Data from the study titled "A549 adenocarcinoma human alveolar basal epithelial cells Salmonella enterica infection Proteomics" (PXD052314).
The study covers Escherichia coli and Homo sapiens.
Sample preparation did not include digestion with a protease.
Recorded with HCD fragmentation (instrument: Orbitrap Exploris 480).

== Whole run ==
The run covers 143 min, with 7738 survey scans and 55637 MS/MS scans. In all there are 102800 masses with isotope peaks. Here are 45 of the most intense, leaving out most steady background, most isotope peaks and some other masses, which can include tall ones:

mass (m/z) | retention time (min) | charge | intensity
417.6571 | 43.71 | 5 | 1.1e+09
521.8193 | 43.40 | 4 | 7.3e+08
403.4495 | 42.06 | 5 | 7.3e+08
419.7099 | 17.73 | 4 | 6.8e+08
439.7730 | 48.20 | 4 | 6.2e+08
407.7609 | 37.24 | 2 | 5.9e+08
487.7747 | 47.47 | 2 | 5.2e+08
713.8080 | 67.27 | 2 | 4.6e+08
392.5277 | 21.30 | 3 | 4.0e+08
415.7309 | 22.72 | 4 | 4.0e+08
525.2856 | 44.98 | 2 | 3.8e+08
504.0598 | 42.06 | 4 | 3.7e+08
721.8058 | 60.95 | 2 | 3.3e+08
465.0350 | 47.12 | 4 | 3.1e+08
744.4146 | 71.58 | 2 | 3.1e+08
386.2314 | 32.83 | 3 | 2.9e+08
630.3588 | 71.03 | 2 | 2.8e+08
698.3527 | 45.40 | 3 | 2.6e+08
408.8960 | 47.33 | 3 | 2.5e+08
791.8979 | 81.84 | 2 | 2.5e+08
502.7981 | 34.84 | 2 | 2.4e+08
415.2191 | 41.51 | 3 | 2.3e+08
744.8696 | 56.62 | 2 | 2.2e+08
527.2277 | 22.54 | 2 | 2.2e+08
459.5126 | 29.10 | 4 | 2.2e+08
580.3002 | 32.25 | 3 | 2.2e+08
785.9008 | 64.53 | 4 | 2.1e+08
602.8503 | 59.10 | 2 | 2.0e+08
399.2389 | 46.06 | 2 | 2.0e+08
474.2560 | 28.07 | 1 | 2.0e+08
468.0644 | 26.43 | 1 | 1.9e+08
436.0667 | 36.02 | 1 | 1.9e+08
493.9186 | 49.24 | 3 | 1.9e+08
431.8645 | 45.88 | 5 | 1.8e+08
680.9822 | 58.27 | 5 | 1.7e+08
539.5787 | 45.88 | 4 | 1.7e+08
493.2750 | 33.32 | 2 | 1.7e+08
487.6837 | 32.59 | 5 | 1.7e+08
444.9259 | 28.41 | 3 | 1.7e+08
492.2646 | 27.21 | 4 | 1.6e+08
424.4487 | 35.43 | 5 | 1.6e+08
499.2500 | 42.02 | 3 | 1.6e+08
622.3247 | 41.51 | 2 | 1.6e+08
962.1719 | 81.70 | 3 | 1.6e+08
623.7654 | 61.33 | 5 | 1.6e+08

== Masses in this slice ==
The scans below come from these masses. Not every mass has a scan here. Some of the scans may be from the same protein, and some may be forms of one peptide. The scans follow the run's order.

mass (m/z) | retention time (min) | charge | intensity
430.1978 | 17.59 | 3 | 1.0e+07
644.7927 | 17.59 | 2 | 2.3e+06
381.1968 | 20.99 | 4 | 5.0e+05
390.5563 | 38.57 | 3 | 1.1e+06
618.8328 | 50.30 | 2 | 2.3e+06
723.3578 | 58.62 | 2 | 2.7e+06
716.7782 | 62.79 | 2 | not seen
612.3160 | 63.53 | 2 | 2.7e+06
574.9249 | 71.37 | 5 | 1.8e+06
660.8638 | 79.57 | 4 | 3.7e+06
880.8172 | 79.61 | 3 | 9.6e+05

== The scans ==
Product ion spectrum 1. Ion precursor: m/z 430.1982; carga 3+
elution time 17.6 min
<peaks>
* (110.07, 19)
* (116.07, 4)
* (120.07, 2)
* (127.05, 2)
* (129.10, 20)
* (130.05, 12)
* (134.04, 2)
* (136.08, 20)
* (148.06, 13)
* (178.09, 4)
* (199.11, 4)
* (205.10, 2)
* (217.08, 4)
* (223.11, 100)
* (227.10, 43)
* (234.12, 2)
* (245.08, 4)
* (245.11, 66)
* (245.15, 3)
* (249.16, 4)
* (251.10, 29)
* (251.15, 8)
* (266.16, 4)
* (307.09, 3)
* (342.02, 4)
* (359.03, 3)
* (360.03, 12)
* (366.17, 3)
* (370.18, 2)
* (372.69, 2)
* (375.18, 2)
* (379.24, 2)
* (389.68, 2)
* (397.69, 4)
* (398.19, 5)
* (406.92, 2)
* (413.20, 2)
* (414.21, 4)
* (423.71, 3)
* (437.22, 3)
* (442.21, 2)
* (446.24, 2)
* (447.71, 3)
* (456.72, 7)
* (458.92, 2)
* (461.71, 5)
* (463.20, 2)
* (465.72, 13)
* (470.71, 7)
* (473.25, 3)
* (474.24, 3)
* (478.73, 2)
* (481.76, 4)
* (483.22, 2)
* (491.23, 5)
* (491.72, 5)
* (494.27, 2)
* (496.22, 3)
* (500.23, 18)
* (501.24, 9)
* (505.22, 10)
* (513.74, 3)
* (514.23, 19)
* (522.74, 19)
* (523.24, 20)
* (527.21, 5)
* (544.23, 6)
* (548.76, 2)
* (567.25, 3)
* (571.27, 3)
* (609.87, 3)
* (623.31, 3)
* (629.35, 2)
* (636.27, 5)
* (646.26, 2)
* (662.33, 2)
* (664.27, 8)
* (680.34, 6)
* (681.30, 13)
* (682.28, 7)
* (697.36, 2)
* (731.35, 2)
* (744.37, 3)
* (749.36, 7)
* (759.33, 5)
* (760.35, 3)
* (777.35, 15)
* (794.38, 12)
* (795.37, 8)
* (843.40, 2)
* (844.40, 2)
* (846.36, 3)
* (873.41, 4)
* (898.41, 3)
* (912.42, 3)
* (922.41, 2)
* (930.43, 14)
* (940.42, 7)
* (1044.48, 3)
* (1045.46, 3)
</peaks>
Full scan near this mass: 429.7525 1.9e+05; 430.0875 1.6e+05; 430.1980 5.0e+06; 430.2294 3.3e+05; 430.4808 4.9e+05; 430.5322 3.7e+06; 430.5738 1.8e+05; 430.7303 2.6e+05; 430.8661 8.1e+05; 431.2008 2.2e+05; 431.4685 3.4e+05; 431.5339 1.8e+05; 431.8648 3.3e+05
Peptide: SYLHKDEGNPE, firm, 99%
Ions assigned:
223.11 → a2
245.11 → y2
227.10 → y2-H2O
251.10 → b2
523.24 → b9^2+i
136.08 → immonium Y
110.07 → immonium H
522.74 → b9^2
514.23 → b9-NH3^2
930.43 → b8
148.06 → y1
465.72 → b8^2
130.05 → y1-H2O
501.24 → b4
251.15 → int. LH
456.72 → b8-H2O^2
527.21 → y5-H2O
217.08 → int. DE-CO
266.16 → int. HK
414.21 → int. YLH
245.08 → int. DE
873.41 → b7
744.37 → b6
1044.48 → b9
571.27 → b10^2
912.42 → b8-H2O
437.22 → b7^2
513.74 → b9-H2O^2
473.25 → a4
463.20 → y8^2
379.24 → int. LHK
494.27 → int. LHKD
629.35 → b5
372.69 → b6^2

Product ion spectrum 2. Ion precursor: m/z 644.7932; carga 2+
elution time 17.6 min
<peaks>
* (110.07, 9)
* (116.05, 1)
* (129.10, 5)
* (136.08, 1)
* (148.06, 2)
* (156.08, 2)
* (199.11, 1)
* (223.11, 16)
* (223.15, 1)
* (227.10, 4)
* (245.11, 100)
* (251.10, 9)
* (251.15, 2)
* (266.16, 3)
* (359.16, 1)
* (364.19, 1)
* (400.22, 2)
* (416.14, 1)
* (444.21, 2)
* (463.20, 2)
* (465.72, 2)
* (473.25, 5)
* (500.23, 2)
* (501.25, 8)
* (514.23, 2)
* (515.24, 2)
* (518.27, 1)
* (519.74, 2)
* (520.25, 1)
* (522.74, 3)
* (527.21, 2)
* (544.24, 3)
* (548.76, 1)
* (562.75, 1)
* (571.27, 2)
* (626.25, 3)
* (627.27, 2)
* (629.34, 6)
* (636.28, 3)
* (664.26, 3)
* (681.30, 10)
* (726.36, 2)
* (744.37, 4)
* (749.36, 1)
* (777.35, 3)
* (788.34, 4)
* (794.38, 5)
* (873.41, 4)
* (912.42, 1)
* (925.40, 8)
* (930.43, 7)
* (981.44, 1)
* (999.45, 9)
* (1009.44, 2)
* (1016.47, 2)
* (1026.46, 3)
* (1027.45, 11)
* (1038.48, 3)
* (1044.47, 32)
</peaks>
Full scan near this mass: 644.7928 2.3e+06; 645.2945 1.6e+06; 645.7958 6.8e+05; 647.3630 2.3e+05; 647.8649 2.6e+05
Same neutral mass as scan 1, at another charge and at about the same time. The peaks in common include that scan's b8, b8^2, b9, b9^2, b10^2, y1, y2 and y8^2.
Peptide: SYLHKDEGNPE, firm, 99%
Ions assigned:
245.11 → y2
1044.47 → b9
223.11 → a2
1027.45 → b9-NH3
251.10 → b2
110.07 → immonium H
925.40 → y8
501.25 → b4
930.43 → b8
629.34 → b5
473.25 → a4
788.34 → y7
873.41 → b7
227.10 → y2-H2O
744.37 → b6
266.16 → int. HK
636.28 → parent-NH3^2
1038.48 → y9
1026.46 → b9-H2O
522.74 → b9^2
571.27 → b10^2
527.21 → y5-H2O
465.72 → b8^2
514.23 → b9-NH3^2
726.36 → b6-H2O
148.06 → y1
519.74 → y9^2
463.20 → y8^2
251.15 → int. LH
136.08 → immonium Y
562.75 → b10-NH3^2
912.42 → b8-H2O
223.15 → int. LH-CO
416.14 → int. DEGN
364.19 → b3
359.16 → y3

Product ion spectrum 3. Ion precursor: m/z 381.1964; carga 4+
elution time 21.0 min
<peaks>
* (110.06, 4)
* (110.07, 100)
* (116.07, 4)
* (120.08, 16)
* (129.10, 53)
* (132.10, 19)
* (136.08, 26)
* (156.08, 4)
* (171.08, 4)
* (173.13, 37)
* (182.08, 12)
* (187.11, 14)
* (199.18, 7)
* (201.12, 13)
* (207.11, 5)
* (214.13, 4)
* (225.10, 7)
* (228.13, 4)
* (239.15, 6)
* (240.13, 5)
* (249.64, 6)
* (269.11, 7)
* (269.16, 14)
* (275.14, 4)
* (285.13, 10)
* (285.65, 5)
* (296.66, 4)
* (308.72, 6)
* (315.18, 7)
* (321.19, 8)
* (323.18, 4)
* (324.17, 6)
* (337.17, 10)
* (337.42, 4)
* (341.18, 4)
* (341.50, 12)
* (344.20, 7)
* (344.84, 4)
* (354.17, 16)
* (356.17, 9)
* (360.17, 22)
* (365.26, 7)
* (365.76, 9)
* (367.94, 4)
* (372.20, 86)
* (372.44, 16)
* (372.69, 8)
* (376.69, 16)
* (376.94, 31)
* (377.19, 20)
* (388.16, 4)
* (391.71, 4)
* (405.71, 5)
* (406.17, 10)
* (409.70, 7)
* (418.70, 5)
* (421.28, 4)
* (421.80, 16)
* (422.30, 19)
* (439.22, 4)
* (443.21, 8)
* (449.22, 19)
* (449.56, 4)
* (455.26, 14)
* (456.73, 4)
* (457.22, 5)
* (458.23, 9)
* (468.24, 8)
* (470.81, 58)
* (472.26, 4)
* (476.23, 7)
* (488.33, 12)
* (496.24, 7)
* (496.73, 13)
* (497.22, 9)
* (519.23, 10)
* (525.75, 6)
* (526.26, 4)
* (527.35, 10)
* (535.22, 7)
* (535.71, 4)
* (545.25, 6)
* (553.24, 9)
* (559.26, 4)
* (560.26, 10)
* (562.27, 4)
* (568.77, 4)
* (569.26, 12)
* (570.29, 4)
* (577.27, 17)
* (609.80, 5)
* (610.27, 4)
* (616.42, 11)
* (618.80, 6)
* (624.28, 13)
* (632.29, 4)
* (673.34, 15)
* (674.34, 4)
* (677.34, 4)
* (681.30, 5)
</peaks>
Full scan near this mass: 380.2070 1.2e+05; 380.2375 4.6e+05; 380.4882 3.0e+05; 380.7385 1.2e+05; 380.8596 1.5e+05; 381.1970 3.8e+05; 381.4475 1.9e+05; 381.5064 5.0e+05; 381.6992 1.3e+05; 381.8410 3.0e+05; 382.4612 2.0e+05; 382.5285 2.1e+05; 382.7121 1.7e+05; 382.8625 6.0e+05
Peptide: QKKSDVEDHSVHL, firm, 99%
Ions assigned:
110.07 → immonium H
376.94 → parent-NH3^4
377.19 → parent-NH3^4+i
132.10 → y1
120.08 → b2-H2O^2
376.69 → parent-H2O^4
269.16 → y2
455.26 → y4
569.26 → y10^2
560.26 → y10-H2O^2
468.24 → y8^2
409.70 → y7-H2O^2
239.15 → b2-H2O
324.17 → int. HSV
618.80 → b11-NH3^2
525.75 → y9^2
457.22 → b8-NH3^2
285.65 → b5-NH3^2
240.13 → b2-NH3
418.70 → y7^2
568.77 → b10-H2O^2
296.66 → y5^2
570.29 → b5-NH3
228.13 → y4^2
456.73 → b8-H2O^2
Further peaks fit a co-eluting peptide: FRGDTVLLKGKKR (4+, m/z 380.24): b4 476.23, y4 488.33, b5 577.27, y5 616.42

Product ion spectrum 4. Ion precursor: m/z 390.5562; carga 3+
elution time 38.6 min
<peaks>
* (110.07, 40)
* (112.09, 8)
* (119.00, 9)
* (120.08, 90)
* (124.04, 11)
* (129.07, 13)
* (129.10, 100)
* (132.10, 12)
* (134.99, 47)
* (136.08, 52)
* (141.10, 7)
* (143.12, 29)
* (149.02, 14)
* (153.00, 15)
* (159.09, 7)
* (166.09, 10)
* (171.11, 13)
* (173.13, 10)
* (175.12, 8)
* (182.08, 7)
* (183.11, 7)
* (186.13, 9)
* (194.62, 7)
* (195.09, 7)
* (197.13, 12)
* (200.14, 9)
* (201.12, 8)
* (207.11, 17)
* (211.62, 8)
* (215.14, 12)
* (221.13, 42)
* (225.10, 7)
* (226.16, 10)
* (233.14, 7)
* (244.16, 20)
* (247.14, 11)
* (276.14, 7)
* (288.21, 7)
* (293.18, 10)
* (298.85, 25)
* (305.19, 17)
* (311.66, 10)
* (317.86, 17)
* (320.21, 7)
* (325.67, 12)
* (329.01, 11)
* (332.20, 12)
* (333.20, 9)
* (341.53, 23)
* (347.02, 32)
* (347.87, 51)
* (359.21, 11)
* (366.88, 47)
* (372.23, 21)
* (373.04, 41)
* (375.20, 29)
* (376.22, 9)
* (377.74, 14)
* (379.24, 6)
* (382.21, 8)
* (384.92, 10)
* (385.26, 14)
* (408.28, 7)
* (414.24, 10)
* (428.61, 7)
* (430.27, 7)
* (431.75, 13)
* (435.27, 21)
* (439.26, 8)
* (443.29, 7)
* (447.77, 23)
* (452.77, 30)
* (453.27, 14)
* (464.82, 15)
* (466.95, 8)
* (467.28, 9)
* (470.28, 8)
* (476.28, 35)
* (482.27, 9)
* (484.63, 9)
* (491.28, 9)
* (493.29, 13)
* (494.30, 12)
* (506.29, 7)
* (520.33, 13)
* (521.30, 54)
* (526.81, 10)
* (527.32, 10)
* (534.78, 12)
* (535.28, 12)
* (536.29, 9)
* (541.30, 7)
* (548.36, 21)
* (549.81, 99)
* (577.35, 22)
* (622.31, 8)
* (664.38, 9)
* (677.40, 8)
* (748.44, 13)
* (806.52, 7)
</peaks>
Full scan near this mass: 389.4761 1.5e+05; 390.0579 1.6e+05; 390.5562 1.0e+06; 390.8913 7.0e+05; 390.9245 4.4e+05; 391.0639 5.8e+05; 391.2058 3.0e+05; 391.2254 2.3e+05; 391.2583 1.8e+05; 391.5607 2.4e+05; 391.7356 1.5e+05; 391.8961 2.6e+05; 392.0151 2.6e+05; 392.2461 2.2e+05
Peptide: AGHRAELLRF, firm, 99%
Ions assigned:
549.81 → y9^2
120.08 → immonium F
521.30 → y8^2
347.87 → y8^3
366.88 → y9^3
110.07 → immonium H
452.77 → y7^2
548.36 → y4
435.27 → y3
748.44 → y6
129.07 → b2
311.66 → b6^2
166.09 → y1
677.40 → y5
622.31 → b6
112.09 → immonium R-NH3
211.62 → b4^2
541.30 → y9-NH3^2

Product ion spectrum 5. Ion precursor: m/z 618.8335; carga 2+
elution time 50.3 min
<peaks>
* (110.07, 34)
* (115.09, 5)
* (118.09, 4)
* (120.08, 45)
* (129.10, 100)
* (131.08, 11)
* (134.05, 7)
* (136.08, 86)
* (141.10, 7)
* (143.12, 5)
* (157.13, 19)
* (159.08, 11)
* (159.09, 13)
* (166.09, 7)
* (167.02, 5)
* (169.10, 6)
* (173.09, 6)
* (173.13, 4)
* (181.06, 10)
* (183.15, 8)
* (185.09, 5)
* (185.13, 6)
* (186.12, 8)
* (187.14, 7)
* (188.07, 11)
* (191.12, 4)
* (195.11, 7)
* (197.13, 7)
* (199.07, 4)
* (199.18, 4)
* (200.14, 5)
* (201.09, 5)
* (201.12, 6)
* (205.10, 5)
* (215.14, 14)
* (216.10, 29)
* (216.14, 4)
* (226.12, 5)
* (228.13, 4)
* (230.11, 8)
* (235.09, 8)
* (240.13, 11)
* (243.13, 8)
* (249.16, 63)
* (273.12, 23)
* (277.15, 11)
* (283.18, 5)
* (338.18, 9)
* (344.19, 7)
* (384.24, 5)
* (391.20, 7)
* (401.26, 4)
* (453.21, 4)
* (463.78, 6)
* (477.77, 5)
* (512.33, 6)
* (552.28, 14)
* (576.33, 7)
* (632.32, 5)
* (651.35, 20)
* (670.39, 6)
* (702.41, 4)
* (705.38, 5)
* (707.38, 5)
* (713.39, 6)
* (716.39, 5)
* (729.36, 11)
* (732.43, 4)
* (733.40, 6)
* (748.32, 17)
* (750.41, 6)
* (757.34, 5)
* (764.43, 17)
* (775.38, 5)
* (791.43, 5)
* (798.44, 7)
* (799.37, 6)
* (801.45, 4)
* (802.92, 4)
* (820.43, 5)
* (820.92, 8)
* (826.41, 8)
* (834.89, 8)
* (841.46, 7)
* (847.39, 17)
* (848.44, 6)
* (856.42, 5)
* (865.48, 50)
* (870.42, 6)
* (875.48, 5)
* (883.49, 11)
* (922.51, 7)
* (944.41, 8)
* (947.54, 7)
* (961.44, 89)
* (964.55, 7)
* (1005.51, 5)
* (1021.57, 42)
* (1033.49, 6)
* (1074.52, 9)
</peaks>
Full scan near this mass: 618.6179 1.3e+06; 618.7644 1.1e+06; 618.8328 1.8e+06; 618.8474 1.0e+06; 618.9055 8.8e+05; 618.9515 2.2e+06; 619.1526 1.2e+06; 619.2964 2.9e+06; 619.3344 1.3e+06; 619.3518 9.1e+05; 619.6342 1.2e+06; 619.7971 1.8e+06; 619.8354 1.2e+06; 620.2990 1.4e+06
Peptide: SQGVTLVVDRY, firm, 99%
Ions assigned:
136.08 → immonium Y
865.48 → y7
1021.57 → y9
216.10 → b2
273.12 → b3
651.35 → y5
764.43 → y6
552.28 → y4
338.18 → y2
964.55 → y8
453.21 → y3
199.07 → b2-NH3

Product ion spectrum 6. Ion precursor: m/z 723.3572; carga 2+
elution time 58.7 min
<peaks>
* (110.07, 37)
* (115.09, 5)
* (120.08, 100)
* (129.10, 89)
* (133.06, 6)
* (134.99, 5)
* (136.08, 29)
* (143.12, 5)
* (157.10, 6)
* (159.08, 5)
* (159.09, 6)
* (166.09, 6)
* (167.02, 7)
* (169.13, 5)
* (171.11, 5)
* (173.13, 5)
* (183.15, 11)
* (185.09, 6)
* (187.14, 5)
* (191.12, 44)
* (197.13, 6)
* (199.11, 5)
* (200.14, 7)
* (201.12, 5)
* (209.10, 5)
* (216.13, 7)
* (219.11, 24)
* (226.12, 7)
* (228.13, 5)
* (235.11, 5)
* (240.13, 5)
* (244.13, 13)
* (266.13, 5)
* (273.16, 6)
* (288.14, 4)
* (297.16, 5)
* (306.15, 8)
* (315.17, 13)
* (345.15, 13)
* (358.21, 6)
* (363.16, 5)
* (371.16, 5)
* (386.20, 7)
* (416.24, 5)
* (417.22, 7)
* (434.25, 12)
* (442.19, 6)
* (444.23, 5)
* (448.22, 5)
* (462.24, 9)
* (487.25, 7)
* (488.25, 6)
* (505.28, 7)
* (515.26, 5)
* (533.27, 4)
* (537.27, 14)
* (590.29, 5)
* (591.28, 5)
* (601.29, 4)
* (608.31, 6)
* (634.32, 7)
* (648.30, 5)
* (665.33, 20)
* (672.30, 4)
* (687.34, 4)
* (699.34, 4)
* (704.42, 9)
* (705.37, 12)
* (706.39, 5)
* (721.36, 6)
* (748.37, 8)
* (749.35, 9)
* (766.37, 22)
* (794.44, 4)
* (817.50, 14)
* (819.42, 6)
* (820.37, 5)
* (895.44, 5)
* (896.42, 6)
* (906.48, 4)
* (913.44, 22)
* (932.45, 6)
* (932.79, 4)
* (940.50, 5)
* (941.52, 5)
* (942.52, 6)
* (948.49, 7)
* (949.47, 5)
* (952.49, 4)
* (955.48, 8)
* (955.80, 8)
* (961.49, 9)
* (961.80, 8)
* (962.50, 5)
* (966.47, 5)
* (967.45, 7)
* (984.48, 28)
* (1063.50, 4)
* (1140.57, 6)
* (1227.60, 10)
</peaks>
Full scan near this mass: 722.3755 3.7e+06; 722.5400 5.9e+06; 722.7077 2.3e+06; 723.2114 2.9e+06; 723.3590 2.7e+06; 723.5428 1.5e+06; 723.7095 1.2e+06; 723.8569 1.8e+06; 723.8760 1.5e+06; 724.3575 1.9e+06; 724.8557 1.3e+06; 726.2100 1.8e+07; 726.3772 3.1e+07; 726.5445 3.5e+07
Peptide: AFSGVAFTGAKENF, firm, 99%
Ions assigned:
120.08 → immonium F
129.10 → int. GV-CO
191.12 → a2
984.48 → y9
219.11 → b2
766.37 → y7
913.44 → y8
665.33 → y6
537.27 → y4
244.13 → int. SGV
345.15 → b4-H2O
315.17 → int. SGVA
1227.60 → y12
749.35 → y7-NH3
462.24 → b5
748.37 → y7-H2O
306.15 → b3
226.12 → int. SGV-H2O
967.45 → y9-NH3
200.14 → int. AK
386.20 → int. GAKE
505.28 → a6
166.09 → y1
896.42 → y8-NH3
157.10 → int. GV
358.21 → int. TGAK
1140.57 → y11
608.31 → y5
444.23 → b5-H2O
966.47 → y9-H2O
895.44 → y8-H2O
159.08 → int. TG
448.22 → y8-H2O^2
591.28 → y5-NH3
171.11 → int. VA
648.30 → y6-NH3
515.26 → b6-H2O
228.13 → int. GVA
143.12 → int. VA-CO
235.11 → int. FS
533.27 → b6
288.14 → b3-H2O

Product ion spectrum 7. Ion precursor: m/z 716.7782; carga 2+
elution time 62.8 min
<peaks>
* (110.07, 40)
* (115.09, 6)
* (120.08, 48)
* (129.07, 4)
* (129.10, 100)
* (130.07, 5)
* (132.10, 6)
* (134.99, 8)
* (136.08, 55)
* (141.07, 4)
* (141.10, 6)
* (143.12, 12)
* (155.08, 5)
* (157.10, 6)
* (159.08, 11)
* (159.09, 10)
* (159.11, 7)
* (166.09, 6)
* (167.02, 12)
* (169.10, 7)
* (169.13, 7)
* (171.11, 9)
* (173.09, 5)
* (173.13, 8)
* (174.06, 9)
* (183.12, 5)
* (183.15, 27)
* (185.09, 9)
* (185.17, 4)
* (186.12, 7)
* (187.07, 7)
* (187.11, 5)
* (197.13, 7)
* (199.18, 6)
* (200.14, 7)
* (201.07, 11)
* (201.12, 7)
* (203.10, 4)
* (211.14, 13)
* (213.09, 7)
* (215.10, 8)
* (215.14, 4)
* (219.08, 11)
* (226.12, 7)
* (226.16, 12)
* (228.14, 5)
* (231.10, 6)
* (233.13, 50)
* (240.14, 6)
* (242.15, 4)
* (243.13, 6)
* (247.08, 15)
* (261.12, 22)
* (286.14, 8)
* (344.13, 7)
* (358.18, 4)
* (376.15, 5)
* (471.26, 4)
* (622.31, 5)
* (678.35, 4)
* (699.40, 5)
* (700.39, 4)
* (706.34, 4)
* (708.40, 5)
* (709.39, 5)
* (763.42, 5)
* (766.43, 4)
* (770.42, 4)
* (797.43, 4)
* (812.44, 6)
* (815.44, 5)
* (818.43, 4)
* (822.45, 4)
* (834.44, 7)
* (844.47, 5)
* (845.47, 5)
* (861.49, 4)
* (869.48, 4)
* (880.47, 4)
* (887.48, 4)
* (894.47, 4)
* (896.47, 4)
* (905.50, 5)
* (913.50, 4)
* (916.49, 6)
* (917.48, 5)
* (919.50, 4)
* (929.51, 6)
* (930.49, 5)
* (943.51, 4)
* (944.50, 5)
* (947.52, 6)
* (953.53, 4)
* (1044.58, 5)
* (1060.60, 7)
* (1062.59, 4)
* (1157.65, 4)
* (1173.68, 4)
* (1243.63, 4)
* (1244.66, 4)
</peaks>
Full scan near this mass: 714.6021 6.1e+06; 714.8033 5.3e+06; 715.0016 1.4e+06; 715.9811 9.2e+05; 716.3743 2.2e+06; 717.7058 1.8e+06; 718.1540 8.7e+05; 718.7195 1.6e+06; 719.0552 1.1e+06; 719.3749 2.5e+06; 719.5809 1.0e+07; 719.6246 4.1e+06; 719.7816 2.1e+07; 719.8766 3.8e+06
Peptide: no confident match

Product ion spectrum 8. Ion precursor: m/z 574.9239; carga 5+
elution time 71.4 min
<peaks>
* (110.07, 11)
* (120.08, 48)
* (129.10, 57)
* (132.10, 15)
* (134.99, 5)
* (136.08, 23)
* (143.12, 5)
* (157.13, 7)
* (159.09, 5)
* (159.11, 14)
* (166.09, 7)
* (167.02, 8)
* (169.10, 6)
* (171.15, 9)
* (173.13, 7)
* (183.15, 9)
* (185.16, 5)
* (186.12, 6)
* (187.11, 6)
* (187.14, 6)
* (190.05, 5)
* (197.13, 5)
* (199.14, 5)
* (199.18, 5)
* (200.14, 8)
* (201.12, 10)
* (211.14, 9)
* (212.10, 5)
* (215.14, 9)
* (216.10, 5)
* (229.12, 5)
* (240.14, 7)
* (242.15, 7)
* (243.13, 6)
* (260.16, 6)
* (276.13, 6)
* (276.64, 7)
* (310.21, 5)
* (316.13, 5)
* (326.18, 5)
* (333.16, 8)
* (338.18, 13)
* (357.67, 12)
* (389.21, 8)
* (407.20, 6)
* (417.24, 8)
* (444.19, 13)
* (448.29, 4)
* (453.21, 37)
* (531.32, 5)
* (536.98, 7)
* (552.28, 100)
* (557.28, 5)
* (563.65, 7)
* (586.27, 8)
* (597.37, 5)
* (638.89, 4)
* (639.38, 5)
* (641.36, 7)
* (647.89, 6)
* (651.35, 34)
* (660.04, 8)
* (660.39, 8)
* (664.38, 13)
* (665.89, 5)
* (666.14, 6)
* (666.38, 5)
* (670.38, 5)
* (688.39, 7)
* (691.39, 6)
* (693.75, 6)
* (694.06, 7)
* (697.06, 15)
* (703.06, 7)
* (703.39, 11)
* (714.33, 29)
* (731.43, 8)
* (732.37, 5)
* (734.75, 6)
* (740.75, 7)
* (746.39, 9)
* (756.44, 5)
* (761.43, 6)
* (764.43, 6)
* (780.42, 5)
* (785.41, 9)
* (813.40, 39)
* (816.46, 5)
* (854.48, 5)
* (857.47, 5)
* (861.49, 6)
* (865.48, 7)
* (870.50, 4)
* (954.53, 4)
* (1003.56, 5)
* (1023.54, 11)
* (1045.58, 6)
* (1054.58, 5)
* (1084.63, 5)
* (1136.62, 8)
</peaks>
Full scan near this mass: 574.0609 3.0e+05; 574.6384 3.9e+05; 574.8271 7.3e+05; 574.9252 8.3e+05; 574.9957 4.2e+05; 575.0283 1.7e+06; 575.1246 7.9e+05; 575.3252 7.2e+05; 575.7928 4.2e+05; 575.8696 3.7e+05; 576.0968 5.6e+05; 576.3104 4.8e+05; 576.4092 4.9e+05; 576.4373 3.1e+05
Against scan 5, the neutral mass is about 1633.93 Da heavier. The peaks in common include that scan's y2, y3, y4, y5, y6 and y7.
Peptide: NRWEQVPLIKEKLSQGVTLVVDRY, firm, 99%
Ions assigned:
552.28 → y4
813.40 → b6
453.21 → y3
651.35 → y5
714.33 → b5
136.08 → immonium Y
444.19 → int. WEQ
338.18 → y2
357.67 → b5^2
703.39 → b18^3+i
1023.54 → b8
201.12 → int. LS
785.41 → a6
211.14 → int. PL
183.15 → int. PL-CO
171.15 → int. VV-CO
215.14 → int. TL
586.27 → b4
1136.62 → b9
703.06 → b18^3
173.13 → int. LS-CO
276.64 → y4^2
865.48 → y7
740.75 → b19^3
764.43 → y6
407.20 → b6^2
861.49 → b14^2
761.43 → b12^2
1045.58 → b18-NH3^2
187.14 → int. TL-CO
216.10 → int. SQ
326.18 → y5^2
1003.56 → b17^2
159.09 → immonium W
310.21 → int. VPL
199.14 → int. VV
229.12 → b3^2
316.13 → int. WE
197.13 → int. VP

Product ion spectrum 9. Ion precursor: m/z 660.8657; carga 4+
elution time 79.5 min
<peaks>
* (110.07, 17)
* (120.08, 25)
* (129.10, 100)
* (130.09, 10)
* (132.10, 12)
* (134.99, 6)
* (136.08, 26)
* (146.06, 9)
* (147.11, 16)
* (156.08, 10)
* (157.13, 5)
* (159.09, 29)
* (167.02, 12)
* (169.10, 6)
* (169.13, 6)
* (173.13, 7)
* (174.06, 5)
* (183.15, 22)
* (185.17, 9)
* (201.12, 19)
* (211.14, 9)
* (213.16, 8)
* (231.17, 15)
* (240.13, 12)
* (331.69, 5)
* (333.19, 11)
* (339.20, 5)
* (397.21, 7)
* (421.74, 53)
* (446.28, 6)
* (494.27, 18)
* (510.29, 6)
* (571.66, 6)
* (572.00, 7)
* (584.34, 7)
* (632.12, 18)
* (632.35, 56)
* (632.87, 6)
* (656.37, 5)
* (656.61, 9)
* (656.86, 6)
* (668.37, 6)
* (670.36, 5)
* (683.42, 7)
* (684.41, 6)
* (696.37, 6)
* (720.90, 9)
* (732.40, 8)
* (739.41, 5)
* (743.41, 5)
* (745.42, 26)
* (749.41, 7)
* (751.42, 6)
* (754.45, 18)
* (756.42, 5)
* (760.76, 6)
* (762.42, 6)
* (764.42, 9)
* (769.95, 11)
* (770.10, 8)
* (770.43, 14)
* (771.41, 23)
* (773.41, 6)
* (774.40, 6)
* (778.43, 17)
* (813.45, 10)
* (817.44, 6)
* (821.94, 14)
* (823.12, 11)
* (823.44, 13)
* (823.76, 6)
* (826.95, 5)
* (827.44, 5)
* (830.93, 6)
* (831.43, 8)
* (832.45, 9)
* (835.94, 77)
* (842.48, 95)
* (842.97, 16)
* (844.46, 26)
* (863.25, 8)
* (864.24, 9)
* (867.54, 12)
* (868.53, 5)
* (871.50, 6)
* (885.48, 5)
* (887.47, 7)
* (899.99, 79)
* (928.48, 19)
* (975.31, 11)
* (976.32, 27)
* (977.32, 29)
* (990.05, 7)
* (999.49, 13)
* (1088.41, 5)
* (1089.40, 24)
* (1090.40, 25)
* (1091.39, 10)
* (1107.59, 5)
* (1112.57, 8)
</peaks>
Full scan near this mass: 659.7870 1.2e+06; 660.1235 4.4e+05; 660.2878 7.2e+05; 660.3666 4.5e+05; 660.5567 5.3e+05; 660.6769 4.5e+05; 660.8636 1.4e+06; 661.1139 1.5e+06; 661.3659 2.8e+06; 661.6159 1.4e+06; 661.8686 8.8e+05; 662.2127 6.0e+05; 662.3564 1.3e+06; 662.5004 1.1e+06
Peptide: DIRVLSEDAIRTATEKPLGELWK, firm, 99%
Ions assigned:
129.10 → y1-H2O
842.48 → y7
899.99 → b16^2
835.94 → b15^2
632.35 → y5
421.74 → y7^2
159.09 → immonium W
745.42 → y6
771.41 → b14^2
183.15 → int. PL-CO
201.12 → a2
928.48 → b8
147.11 → y1
770.43 → b21^3+i
333.19 → y2
130.09 → y1-NH3
813.45 → b7
211.14 → int. PL
656.61 → parent-NH3^4
720.90 → b13^2
185.17 → int. VL-CO
732.40 → b20^3
213.16 → int. VL
770.10 → b21^3
397.21 → int. PLGE
572.00 → y15^3+i
656.86 → parent-NH3^4+i
696.37 → int. PLGELW
446.28 → y3
684.41 → b6
571.66 → y15^3
762.42 → b14-H2O^2
510.29 → y13^3
656.37 → parent-H2O^4
827.44 → b15-NH3^2
670.36 → b18^3
756.42 → y13-NH3^2

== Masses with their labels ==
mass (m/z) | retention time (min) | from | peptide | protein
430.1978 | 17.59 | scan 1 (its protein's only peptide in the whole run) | SYLHKDEGNPE | CDK4 (rests on one peptide)
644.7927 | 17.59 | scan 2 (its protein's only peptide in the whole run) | SYLHKDEGNPE | CDK4 (rests on one peptide)
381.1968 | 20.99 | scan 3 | QKKSDVEDHSVHL | DTYMK
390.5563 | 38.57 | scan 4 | AGHRAELLRF | DTYMK
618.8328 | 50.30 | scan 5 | SQGVTLVVDRY | DTYMK
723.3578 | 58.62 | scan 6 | AFSGVAFTGAKENF | DTYMK
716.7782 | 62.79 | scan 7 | unknown | -
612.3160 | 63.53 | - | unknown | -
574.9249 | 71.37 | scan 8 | NRWEQVPLIKEKLSQGVTLVVDRY | DTYMK
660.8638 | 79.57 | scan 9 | DIRVLSEDAIRTATEKPLGELWK | DTYMK
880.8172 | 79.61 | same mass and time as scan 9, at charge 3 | DIRVLSEDAIRTATEKPLGELWK | DTYMK

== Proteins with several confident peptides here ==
- Scans 3, 4, 5, 6, 8 and 9: 6 peptides of Thymidylate kinase (DTYMK, P23919). These scans cover residues 33-42, 58-70, 75-112 and 190-212 of its 212 residues.